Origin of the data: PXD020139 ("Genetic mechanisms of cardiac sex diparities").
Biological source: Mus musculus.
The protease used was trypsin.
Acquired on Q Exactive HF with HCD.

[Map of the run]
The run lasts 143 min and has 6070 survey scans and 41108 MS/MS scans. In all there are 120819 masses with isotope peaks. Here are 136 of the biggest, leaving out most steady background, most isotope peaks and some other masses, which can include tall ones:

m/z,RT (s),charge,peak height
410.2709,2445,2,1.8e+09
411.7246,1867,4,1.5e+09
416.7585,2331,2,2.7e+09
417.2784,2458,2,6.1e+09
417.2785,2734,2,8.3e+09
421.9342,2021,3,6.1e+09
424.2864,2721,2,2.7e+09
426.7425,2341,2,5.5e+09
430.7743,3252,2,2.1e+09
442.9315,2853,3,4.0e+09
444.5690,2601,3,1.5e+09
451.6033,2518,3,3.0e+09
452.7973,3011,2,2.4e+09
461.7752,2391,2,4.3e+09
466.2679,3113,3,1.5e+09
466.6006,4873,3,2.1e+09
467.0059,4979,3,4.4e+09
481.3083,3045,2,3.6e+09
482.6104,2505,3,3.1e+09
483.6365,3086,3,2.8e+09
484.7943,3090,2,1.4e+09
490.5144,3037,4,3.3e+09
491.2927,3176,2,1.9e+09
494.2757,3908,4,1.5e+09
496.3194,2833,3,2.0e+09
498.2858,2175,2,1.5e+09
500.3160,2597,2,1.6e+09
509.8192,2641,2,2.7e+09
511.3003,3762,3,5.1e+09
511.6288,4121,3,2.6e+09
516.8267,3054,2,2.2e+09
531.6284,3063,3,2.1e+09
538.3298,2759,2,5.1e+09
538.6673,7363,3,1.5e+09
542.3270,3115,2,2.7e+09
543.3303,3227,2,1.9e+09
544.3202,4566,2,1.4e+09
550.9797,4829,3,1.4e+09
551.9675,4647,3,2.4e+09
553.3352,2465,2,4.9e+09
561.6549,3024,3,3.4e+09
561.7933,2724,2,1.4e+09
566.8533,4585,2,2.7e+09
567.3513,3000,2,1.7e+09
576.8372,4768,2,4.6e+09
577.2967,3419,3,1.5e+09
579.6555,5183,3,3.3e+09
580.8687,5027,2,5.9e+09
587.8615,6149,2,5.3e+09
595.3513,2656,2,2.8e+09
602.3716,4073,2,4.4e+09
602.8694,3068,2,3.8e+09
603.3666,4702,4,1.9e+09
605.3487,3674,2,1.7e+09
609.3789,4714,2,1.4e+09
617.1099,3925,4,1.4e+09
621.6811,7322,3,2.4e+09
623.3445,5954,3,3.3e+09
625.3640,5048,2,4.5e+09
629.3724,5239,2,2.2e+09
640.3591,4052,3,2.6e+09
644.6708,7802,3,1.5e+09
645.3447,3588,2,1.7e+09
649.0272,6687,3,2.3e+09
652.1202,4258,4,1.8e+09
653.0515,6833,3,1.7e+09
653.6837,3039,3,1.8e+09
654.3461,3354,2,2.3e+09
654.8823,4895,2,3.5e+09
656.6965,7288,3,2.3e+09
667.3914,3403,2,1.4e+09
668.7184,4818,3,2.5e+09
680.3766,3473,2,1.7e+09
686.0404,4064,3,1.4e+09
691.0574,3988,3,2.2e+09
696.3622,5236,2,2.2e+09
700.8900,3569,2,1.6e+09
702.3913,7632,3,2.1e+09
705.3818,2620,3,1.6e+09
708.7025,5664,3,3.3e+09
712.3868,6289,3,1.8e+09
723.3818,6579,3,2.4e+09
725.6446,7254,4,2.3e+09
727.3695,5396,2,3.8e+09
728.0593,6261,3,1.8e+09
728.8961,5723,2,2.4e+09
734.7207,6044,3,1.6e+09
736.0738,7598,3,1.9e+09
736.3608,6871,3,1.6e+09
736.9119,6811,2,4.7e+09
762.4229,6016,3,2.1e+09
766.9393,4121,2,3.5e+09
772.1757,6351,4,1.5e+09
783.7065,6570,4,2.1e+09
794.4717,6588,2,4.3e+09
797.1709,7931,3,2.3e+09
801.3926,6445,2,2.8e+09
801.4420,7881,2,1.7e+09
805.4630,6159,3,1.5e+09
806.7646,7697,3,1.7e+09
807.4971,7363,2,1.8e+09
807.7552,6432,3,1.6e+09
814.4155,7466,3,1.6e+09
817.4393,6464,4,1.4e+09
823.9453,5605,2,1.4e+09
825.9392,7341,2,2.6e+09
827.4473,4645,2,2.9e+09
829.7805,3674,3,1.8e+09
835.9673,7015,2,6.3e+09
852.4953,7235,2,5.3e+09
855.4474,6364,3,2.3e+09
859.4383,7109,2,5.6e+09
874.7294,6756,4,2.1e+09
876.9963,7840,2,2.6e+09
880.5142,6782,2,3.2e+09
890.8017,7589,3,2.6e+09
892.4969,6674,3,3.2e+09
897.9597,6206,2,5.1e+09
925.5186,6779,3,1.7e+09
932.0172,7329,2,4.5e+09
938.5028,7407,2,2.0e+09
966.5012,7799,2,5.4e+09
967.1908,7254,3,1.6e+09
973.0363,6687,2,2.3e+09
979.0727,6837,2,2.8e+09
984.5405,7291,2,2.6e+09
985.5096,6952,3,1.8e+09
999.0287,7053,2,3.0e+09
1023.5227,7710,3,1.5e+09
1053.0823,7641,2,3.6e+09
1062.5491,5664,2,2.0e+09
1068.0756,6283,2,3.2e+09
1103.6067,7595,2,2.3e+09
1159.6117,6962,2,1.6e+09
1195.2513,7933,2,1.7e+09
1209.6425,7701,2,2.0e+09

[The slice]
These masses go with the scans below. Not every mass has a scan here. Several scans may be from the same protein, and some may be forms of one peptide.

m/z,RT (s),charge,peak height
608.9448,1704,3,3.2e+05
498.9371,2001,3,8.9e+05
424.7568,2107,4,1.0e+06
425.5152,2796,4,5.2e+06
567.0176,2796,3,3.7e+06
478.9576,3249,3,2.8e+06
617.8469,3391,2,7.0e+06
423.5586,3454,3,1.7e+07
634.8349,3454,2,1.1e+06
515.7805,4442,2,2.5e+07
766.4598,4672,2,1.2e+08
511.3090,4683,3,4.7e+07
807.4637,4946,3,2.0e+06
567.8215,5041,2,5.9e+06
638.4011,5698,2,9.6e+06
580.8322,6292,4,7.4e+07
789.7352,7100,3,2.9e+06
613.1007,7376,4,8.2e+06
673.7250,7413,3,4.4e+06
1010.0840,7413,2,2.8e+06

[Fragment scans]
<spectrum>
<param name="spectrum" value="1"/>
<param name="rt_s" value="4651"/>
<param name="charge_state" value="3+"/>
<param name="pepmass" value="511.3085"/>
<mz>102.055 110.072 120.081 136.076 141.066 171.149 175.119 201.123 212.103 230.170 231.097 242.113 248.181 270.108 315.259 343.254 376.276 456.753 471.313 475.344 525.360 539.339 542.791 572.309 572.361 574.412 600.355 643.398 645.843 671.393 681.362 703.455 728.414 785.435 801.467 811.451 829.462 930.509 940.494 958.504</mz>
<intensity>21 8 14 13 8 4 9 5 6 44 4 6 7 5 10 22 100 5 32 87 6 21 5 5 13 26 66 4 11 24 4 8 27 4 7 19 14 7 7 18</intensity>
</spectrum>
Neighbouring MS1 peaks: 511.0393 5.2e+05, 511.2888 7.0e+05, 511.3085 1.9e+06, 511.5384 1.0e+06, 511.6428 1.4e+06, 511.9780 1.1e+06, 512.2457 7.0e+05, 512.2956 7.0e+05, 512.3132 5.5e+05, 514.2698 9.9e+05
Sequences that fit:
  [TMT6plex]-IQEAGTEVVK[TMT6plex] | 0.99
Source protein: Malate dehydrogenase, mitochondrial (Mdh2, P08249)
Labelled peaks:
imm E: 102.055
whole tag: 230.170
internal TE: 231.097
a1: 315.259
b1: 343.254
y1: 376.276
b2: 471.313
y2: 475.344
a3: 572.361
y3: 574.412
b3: 600.355
a4: 643.398
b4: 671.393
y4: 703.455
b5: 728.414
a6: 801.467
b6-H2O: 811.451
b6: 829.462
a7: 930.509
b7-H2O: 940.494
b7: 958.504

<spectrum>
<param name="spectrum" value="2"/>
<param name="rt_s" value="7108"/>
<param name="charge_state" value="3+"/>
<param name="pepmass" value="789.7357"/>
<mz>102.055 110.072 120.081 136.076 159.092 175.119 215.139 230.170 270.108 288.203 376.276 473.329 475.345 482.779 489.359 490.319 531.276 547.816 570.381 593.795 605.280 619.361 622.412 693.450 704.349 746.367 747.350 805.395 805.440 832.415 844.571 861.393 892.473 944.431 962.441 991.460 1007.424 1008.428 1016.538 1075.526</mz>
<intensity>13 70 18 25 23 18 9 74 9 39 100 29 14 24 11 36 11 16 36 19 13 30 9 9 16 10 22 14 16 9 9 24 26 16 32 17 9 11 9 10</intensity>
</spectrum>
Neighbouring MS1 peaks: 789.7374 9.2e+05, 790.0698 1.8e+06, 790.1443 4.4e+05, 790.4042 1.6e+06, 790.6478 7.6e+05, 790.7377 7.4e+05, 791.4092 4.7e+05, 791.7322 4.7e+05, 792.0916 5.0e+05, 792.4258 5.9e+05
Sequences that fit:
  [TMT6plex]-WN[Deamidated]TDNTLGTEISWENK[TMT6plex] | 0.95
Source protein: Non-selective voltage-gated ion channel VDAC3 (Vdac3, Q60931)
Labelled peaks:
imm E: 102.055
imm W: 159.092
whole tag: 230.170
y1: 376.276
y2: 490.319
b2: 531.276
y3: 619.361
b4: 747.350
y4: 805.440
b5: 861.393
y5: 892.473
b6-H2O: 944.431
b6: 962.441
b7: 1075.526

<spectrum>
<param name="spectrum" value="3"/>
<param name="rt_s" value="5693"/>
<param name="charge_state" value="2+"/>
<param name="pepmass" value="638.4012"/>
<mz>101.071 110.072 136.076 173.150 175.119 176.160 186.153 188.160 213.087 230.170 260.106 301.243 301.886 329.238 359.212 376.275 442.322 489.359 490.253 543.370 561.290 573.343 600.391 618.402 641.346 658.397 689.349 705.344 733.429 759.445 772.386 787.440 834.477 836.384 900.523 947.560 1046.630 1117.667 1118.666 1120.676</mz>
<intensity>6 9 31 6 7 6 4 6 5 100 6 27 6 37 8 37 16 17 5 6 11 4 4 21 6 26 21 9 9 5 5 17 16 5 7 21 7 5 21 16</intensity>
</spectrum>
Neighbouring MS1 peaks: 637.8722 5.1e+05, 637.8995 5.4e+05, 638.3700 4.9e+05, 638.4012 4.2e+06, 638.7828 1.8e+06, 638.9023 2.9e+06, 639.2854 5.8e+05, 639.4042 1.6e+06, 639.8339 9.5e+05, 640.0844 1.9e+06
Sequences that fit:
  [TMT6plex]-VLTDELK[TMT6plex] | 0.99
Source protein: Transforming growth factor-beta-induced protein ig-h3 (Tgfbi, P82198)
Labelled peaks:
whole tag: 230.170
a1: 301.243
b1: 329.238
y1: 376.275
b2: 442.322
y2: 489.359
b3: 543.370
y3-H2O: 600.391
y3: 618.402
b4: 658.397
y4: 733.429
a5: 759.445
b5: 787.440
y5: 834.477
b6: 900.523
y6: 947.560

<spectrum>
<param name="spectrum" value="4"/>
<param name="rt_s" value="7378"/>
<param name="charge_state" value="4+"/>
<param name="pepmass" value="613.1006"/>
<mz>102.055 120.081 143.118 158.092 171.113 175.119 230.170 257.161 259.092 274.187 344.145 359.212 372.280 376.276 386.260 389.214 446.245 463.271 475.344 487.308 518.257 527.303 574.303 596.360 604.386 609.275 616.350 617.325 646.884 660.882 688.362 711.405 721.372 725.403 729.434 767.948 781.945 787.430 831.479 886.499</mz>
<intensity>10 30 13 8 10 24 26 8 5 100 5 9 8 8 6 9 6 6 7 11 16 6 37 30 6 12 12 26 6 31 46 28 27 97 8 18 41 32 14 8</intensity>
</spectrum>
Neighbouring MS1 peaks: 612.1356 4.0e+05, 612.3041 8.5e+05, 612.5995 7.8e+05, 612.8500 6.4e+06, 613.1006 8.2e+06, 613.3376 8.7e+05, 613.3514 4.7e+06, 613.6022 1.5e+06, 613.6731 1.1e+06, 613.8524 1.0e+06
Sequences that fit:
  [TMT6plex]-ESQFLK[TMT6plex]EELVVAVEDVR isolated at M+1 | 0.99
Source protein: Catenin alpha-1 (Ctnna1, P26231)
Labelled peaks:
imm E: 102.055
imm F: 120.081
internal VA-CO: 143.118
y1-NH3: 158.092
internal VA: 171.113
y1: 175.119
whole tag: 230.170
y2-NH3: 257.161
internal EE: 259.092
y2: 274.187
internal VED: 344.145
b1: 359.212
y3: 389.214
b2: 446.245
internal K[TMT6plex]E: 487.308
y4: 518.257
b3: 574.303
b6++: 596.360
internal K[TMT6plex]EE: 616.350
y5: 617.325
b7++: 660.882
y6: 688.362
b4: 721.372
b8++: 725.403
internal LK[TMT6plex]EE: 729.434
b9++: 781.945
y7: 787.430
b10++: 831.479
y8: 886.499

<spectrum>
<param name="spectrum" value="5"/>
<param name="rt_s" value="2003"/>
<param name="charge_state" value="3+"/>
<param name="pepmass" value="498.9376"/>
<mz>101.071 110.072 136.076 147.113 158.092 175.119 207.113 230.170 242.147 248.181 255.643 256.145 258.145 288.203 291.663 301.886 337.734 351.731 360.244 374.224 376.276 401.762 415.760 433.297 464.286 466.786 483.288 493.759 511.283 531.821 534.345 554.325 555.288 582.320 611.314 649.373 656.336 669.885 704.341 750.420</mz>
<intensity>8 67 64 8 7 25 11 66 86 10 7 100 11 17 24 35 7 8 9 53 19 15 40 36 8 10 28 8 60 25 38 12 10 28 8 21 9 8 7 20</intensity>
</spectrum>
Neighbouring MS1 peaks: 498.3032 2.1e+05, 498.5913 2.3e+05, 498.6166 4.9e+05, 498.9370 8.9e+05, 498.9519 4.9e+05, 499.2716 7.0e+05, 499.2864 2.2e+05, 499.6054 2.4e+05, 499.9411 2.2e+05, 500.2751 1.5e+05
Sequences that fit:
  [TMT6plex]-SGHAYTDTGK[TMT6plex] | 0.99
Source protein: Non-selective voltage-gated ion channel VDAC3 (Vdac3, Q60931)
Labelled peaks:
imm H: 110.072
imm Y: 136.076
whole tag: 230.170
b3++: 256.145
b4++: 291.663
b2: 374.224
y1: 376.276
y2: 433.297
a3: 483.288
b3: 511.283
y3: 534.345
a4: 554.325
b4: 582.320
y4: 649.373
y5: 750.420

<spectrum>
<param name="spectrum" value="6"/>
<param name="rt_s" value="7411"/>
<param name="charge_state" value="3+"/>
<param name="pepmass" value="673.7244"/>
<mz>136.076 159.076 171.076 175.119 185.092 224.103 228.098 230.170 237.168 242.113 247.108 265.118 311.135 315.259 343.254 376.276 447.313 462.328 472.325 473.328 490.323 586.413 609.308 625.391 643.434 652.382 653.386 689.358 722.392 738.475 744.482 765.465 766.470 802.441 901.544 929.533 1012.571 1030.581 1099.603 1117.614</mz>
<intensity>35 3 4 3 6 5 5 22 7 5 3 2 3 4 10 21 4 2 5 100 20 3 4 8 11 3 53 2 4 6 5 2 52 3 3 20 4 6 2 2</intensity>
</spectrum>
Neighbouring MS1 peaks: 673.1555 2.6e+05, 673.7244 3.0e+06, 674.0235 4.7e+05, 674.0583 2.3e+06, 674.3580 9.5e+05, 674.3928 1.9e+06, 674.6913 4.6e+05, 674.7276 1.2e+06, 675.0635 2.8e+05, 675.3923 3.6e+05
Sequences that fit:
  [TMT6plex]-LFYIYTSGTTGLPK[TMT6plex] | 0.99
Source protein: Arachidonate--CoA ligase (Slc27a1, Q3TN26) (or a close relative)
Labelled peaks:
imm Y: 136.076
internal GT: 159.076
whole tag: 230.170
y2++: 237.168
internal YT-H2O: 247.108
internal YT: 265.118
a1: 315.259
b1: 343.254
y1: 376.276
a2: 462.328
y2: 473.328
b2: 490.323
y3: 586.413
a3: 625.391
y4: 643.434
b3: 653.386
a4: 738.475
y5: 744.482
b4: 766.470
a5: 901.544
b5: 929.533
b6-H2O: 1012.571
b6: 1030.581
b7-H2O: 1099.603
b7: 1117.614

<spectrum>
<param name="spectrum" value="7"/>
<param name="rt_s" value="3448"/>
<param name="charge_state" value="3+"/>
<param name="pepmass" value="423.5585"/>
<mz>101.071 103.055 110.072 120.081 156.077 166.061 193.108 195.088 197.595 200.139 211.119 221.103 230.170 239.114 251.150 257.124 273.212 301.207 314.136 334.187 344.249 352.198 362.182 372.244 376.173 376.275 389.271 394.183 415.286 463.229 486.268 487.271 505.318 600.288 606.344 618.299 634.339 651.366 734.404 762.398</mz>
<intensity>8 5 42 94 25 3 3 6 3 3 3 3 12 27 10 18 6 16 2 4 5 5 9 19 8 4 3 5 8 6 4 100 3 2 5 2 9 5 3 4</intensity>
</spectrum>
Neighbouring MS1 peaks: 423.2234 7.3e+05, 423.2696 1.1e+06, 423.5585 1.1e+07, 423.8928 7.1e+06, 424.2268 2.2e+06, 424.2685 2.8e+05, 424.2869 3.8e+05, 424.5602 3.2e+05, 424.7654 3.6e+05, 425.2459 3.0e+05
Sequences that fit:
  [TMT6plex]-AADFQLHTH | 0.99
Source protein: Non-selective voltage-gated ion channel VDAC3 (Vdac3, Q60931)
Labelled peaks:
imm Q: 101.071
imm H: 110.072
imm F: 120.081
y1: 156.077
y3++: 197.595
whole tag: 230.170
y2-H2O: 239.114
internal LH: 251.150
y2: 257.124
a1: 273.212
b1: 301.207
internal LHT-H2O: 334.187
a2: 344.249
internal LHT: 352.198
b2: 372.244
y3-H2O: 376.173
y3: 394.183
b3: 487.271
a4: 606.344
y5-NH3: 618.299
b4: 634.339
a5: 734.404
b5: 762.398

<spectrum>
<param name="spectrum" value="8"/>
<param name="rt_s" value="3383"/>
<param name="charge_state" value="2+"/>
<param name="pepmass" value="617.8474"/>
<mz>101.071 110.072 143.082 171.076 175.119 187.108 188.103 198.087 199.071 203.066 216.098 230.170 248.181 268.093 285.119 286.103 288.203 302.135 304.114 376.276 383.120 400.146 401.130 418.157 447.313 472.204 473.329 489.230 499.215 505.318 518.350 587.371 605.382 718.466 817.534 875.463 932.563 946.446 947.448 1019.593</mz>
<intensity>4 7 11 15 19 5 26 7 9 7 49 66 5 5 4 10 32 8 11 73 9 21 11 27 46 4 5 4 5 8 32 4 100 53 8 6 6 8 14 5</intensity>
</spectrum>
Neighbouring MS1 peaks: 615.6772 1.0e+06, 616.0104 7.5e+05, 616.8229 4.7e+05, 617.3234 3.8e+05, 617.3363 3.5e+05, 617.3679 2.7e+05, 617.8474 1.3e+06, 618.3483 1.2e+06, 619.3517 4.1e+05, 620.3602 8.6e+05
Sequences that fit:
  NTSDVISAAK[TMT6plex] | 0.99
Source protein: Catenin alpha-1 (Ctnna1, P26231)
Labelled peaks:
internal AA: 143.082
a2: 188.103
b2-H2O: 198.087
b2-NH3: 199.071
internal SD: 203.066
b2: 216.098
whole tag: 230.170
b3-H2O: 285.119
b3-NH3: 286.103
internal SDV: 302.135
internal TSD: 304.114
y1: 376.276
b4-H2O: 400.146
b4-NH3: 401.130
b4: 418.157
y2: 447.313
b5-H2O: 499.215
y3: 518.350
y4-H2O: 587.371
y4: 605.382
y5: 718.466
y6: 817.534
y7: 932.563
y8: 1019.593

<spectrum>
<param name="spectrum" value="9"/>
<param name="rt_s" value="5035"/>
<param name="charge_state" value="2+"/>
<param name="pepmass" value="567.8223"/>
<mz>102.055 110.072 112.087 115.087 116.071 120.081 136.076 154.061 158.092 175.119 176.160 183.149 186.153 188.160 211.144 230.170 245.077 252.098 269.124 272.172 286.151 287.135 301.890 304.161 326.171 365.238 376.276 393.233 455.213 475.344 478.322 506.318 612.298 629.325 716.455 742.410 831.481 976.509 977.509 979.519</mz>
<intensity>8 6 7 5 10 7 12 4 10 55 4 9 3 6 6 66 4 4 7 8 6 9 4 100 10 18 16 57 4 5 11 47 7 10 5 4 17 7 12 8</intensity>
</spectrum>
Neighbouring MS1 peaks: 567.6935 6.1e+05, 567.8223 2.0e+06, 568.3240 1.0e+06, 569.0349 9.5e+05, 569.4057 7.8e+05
Sequences that fit:
  [TMT6plex]-YLPLDER | 0.99
Source protein: Arachidonate--CoA ligase (Slc27a1, Q3TN26)
Labelled peaks:
imm E: 102.055
imm R-NH3: 112.087
imm Y: 136.076
y1-NH3: 158.092
y1: 175.119
internal LP-CO: 183.149
internal LP: 211.144
whole tag: 230.170
internal DE: 245.077
y2-H2O: 286.151
y2-NH3: 287.135
y2: 304.161
internal PLD: 326.171
a1: 365.238
b1: 393.233
internal PLDE: 455.213
a2: 478.322
b2: 506.318
y5-NH3: 612.298
y5: 629.325
b4: 716.455
y6: 742.410
b5: 831.481

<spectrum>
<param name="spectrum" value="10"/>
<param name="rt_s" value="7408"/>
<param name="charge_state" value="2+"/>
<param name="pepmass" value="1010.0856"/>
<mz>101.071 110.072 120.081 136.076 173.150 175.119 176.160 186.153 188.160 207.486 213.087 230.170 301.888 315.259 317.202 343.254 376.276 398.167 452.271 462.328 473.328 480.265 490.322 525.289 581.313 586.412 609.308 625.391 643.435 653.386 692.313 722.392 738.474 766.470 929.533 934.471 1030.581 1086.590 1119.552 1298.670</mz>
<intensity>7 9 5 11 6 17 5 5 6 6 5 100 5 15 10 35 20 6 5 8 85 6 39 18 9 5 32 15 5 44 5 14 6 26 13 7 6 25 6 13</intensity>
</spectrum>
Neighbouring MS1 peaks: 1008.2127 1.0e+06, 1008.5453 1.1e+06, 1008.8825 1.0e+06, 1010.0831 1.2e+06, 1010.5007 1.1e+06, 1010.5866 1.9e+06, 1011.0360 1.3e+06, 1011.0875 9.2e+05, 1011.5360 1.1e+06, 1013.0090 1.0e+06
Same neutral mass as scan 6, in a different charge state and at about the same time. Recurring here: scan 6's b3, b4, b5, b6, y1, y2, y3 and y4.
Sequences that fit:
  [TMT6plex]-LFYIYTSGTTGLPK[TMT6plex] | 0.99
Source protein: Arachidonate--CoA ligase (Slc27a1, Q3TN26) (or a close relative)
Labelled peaks:
imm F: 120.081
imm Y: 136.076
whole tag: 230.170
a1: 315.259
b1: 343.254
y1: 376.276
a2: 462.328
y2: 473.328
b2: 490.322
y3: 586.412
a3: 625.391
y4: 643.435
b3: 653.386
a4: 738.474
b4: 766.470
b5: 929.533
b6: 1030.581

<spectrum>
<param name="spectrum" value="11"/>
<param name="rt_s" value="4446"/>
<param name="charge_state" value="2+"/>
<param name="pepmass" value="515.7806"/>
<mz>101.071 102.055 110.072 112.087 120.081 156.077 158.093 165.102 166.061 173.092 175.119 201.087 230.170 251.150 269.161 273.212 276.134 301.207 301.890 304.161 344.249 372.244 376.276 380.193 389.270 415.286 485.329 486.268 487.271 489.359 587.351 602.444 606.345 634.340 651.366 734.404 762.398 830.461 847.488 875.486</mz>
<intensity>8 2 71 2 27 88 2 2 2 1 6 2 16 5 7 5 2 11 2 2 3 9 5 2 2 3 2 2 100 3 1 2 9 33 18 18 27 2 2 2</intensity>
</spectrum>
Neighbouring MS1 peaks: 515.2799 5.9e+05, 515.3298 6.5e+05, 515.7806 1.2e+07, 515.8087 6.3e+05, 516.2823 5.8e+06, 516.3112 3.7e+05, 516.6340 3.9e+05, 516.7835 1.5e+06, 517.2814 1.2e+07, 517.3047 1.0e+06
Compared with scan 7, the neutral mass is about 238.11 Da lighter. Shared peaks include scan 7's b1, b2, b3, b4, b5 and y1.
Sequences that fit:
  [TMT6plex]-AADFQLH | 0.99
Source protein: Non-selective voltage-gated ion channel VDAC3 (Vdac3, Q60931)
Labelled peaks:
imm Q: 101.071
imm H: 110.072
imm F: 120.081
y1: 156.077
whole tag: 230.170
y2-H2O: 251.150
y2: 269.161
a1: 273.212
internal FQ: 276.134
b1: 301.207
a2: 344.249
b2: 372.244
y3-NH3: 380.193
b3: 487.271
a4: 606.345
b4: 634.340
a5: 734.404
b5: 762.398
a6: 847.488
b6: 875.486

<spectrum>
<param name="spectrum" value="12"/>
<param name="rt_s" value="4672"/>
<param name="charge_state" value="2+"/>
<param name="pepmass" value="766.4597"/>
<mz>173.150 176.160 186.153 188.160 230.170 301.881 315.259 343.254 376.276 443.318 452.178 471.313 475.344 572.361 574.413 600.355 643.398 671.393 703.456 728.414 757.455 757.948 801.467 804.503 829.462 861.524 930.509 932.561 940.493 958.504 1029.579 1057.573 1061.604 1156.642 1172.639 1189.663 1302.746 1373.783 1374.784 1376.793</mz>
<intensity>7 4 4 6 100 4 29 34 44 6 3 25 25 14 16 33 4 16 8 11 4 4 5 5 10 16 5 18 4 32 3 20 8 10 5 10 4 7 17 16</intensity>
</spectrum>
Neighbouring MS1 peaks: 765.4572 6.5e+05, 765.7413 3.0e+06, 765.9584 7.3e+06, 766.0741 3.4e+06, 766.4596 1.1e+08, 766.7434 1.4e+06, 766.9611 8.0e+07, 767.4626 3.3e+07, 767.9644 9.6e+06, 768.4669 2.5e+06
The same neutral mass as scan 1, in a different charge state and at about the same time. Recurring here: that scan's b4, b5, b6, b7, y1, y2, y3 and y4.
Sequences that fit:
  [TMT6plex]-IQEAGTEVVK[TMT6plex] | 0.99
Source protein: Malate dehydrogenase, mitochondrial (Mdh2, P08249)
Labelled peaks:
whole tag: 230.170
a1: 315.259
b1: 343.254
y1: 376.276
a2: 443.318
b2: 471.313
y2: 475.344
a3: 572.361
y3: 574.413
b3: 600.355
a4: 643.398
b4: 671.393
y4: 703.456
b5: 728.414
precursor-H2O++: 757.455
precursor-NH3++: 757.948
a6: 801.467
y5: 804.503
b6: 829.462
y6: 861.524
a7: 930.509
y7: 932.561
b7-H2O: 940.493
b7: 958.504
a8: 1029.579
b8: 1057.573
y8: 1061.604
b9: 1156.642
y9-NH3: 1172.639
y9: 1189.663

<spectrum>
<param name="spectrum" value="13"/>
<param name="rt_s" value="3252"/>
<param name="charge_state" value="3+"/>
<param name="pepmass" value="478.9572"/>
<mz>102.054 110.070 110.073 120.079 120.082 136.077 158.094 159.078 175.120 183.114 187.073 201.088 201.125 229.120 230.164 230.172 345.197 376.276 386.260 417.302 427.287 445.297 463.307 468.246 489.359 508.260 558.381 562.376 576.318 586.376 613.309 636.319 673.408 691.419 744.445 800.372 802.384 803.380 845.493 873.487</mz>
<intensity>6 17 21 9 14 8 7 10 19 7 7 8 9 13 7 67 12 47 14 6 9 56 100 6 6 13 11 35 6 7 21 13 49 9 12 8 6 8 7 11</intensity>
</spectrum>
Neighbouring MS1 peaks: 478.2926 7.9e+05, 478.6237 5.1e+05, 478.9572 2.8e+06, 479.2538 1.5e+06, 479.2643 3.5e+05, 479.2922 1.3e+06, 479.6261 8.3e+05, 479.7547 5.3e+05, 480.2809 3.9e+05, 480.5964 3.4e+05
Sequences that fit:
  SK[TMT6plex]LDAEVSK[TMT6plex] | 0.99
Source protein: Catenin alpha-1 (Ctnna1, P26231)
Labelled peaks:
imm E: 102.054
internal DA-CO: 159.078
internal DA: 187.073
internal AE: 201.088
internal LD-CO: 201.125
internal LD: 229.120
whole tag: 230.172
y1: 376.276
a2: 417.302
b2-H2O: 427.287
b2: 445.297
y2: 463.307
b3: 558.381
y3: 562.376
internal K[TMT6plex]LD: 586.376
b4: 673.408
y4: 691.419
b5: 744.445
a6: 845.493
b6: 873.487

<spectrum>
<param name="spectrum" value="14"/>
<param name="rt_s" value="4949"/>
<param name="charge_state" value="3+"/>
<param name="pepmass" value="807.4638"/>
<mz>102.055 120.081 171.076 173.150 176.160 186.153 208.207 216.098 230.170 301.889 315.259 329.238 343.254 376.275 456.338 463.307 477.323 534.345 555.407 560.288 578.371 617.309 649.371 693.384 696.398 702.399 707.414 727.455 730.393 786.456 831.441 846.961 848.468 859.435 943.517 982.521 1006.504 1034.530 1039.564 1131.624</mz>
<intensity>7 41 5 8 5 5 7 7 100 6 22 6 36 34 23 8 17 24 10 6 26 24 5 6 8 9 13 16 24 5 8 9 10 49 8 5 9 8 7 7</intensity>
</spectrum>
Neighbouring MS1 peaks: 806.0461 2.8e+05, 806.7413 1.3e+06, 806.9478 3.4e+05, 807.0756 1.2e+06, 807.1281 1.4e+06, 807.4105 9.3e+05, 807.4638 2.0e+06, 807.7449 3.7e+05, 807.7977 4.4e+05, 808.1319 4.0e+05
Sequences that fit:
  [TMT6plex]-IIVGDATEK[TMT6plex]GEAQDASK[TMT6plex] isolated at M+1 | 0.99
Source protein: Splicing factor 45 (Rbm17, Q8JZX4)
Labelled peaks:
imm E: 102.055
whole tag: 230.170
a1: 315.259
b1: 343.254
y1: 376.275
b2: 456.338
y2: 463.307
y3: 534.345
b3: 555.407
y4: 649.371
y9++: 696.398
b5: 727.455
b11++: 786.456
y6-NH3: 831.441
y12++: 846.961
y6: 848.468
b14++: 943.517
y15++: 982.521
y8: 1034.530

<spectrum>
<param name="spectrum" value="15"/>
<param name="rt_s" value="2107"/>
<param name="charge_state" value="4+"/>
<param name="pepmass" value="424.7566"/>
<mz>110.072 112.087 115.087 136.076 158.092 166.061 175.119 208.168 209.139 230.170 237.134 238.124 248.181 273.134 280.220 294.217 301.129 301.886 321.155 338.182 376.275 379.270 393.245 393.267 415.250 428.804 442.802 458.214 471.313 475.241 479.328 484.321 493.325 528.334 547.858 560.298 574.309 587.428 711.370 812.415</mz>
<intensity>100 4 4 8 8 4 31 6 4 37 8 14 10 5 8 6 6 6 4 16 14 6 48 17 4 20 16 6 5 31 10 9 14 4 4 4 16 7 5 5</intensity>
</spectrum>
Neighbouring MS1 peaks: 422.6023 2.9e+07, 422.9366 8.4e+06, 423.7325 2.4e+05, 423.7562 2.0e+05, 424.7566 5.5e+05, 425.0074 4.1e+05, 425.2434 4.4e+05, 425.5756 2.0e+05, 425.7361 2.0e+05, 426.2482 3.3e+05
Sequences that fit:
  [TMT6plex]-K[TMT6plex]PTVTHVHYR | 0.99
Source protein: Acyl-CoA:lysophosphatidylglycerol acyltransferase 1 (Lpgat1, Q91YX5)
Labelled peaks:
imm H: 110.072
imm R-NH3: 112.087
imm Y: 136.076
y1-NH3: 158.092
y1: 175.119
internal HV-CO: 209.139
whole tag: 230.170
internal HV: 237.134
y3++: 238.124
internal HY-CO: 273.134
b1++: 294.217
internal HY: 301.129
y2-NH3: 321.155
y2: 338.182
b3++: 393.267
b4++: 442.802
y3-NH3: 458.214
y3: 475.241
b5-H2O++: 484.321
b5++: 493.325
y4: 574.309
b1: 587.428
y5: 711.370
y6: 812.415

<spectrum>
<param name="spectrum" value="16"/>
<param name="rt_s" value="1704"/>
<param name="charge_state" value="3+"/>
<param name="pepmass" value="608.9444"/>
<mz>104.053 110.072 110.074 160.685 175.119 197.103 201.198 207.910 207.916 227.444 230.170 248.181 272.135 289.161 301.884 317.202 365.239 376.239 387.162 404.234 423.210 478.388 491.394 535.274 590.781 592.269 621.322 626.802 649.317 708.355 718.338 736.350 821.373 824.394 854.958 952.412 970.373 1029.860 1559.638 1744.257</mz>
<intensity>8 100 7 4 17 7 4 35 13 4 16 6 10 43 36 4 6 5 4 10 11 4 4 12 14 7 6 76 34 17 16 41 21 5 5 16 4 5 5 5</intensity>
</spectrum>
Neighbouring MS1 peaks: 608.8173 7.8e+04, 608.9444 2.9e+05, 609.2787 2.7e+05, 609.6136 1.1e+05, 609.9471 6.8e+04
Sequences that fit:
  [TMT6plex]-SSMNSHMTQSTDNR | 0.99
Source protein: CDKN2A-interacting protein (Cdkn2aip, Q8BI72)
Labelled peaks:
imm M: 104.053
imm H: 110.072
y1: 175.119
whole tag: 230.170
y2-NH3: 272.135
y2: 289.161
b1: 317.202
a2: 376.239
y3-NH3: 387.162
b2: 404.234
b3: 535.274
y5: 592.269
a4: 621.322
b4: 649.317
a5: 708.355
b5-H2O: 718.338
b5: 736.350
y7: 821.373
y8: 952.412

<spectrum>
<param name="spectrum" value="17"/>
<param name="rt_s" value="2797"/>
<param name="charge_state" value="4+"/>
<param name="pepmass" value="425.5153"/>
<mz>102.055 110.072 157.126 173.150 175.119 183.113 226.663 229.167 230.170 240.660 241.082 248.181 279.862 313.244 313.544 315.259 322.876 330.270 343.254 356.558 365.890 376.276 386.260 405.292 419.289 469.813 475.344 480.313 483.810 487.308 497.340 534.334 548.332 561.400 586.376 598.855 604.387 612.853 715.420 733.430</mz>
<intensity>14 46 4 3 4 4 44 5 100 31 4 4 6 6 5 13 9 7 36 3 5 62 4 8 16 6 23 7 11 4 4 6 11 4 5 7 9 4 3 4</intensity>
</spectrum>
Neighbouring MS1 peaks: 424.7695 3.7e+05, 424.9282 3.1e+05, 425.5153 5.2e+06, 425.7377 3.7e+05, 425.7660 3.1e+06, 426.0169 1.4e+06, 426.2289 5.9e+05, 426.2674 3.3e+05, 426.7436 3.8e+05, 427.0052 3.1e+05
Sequences that fit:
  [TMT6plex]-LHK[TMT6plex]EEEVK[TMT6plex] | 0.99
Source protein: Isoleucine--tRNA ligase, cytoplasmic (Iars1, Q8BU30)
Labelled peaks:
imm E: 102.055
imm H: 110.072
whole tag: 230.170
b2++: 240.660
b3+++: 279.862
a1: 315.259
b4+++: 322.876
b1: 343.254
b5+++: 365.890
y1: 376.276
b3++: 419.289
y2: 475.344
b2: 480.313
b4++: 483.810
internal K[TMT6plex]E: 487.308
b5++: 548.332
y3-H2O: 586.376
y3: 604.387
b6++: 612.853
y4-H2O: 715.420
y4: 733.430

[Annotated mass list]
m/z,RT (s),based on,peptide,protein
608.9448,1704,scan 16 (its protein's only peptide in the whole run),[TMT6plex]-SSMNSHMTQSTDNR,Cdkn2aip (rests on one peptide)
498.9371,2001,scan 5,[TMT6plex]-SGHAYTDTGK[TMT6plex],Vdac3
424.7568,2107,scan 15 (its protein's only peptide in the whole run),[TMT6plex]-K[TMT6plex]PTVTHVHYR,Lpgat1 (rests on one peptide)
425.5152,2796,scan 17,[TMT6plex]-LHK[TMT6plex]EEEVK[TMT6plex],Iars1
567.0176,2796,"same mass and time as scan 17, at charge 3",[TMT6plex]-LHK[TMT6plex]EEEVK[TMT6plex],Iars1
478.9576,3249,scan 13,SK[TMT6plex]LDAEVSK[TMT6plex],Ctnna1
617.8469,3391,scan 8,NTSDVISAAK[TMT6plex],Ctnna1
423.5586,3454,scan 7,[TMT6plex]-AADFQLHTH,Vdac3
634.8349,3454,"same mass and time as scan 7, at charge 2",[TMT6plex]-AADFQLHTH,Vdac3
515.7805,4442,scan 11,[TMT6plex]-AADFQLH,Vdac3
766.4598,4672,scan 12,[TMT6plex]-IQEAGTEVVK[TMT6plex],Mdh2
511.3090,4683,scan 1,[TMT6plex]-IQEAGTEVVK[TMT6plex],Mdh2
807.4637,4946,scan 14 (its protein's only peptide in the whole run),[TMT6plex]-IIVGDATEK[TMT6plex]GEAQDASK[TMT6plex] isolated at M+1,Rbm17 (rests on one peptide)
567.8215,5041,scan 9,[TMT6plex]-YLPLDER,Slc27a1
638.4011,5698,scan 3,[TMT6plex]-VLTDELK[TMT6plex],Tgfbi
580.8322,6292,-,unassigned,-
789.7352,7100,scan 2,[TMT6plex]-WN[Deamidated]TDNTLGTEISWENK[TMT6plex],Vdac3
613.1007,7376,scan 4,[TMT6plex]-ESQFLK[TMT6plex]EELVVAVEDVR isolated at M+1,Ctnna1
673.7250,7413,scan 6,[TMT6plex]-LFYIYTSGTTGLPK[TMT6plex],Slc27a1 (or a close relative)
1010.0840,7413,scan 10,[TMT6plex]-LFYIYTSGTTGLPK[TMT6plex],Slc27a1 (or a close relative)

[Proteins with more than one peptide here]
- Scans 2, 5, 7 and 11: 4 peptides of Non-selective voltage-gated ion channel VDAC3 (Vdac3, Q60931). These scans cover residues 44-53, 75-90 and 175-183 of its 283 residues.
- Scans 4, 8 and 13: 3 peptides of Catenin alpha-1 (Ctnna1, P26231). These scans cover residues 82-98, 696-704 and 738-747 of its 906 residues.
- Scans 6, 9 and 10: 2 peptides of Arachidonate--CoA ligase (Slc27a1, Q3TN26). These scans cover residues 227-240 and 611-617 of its 629 residues. 1 of the peptides could also come from a close relative.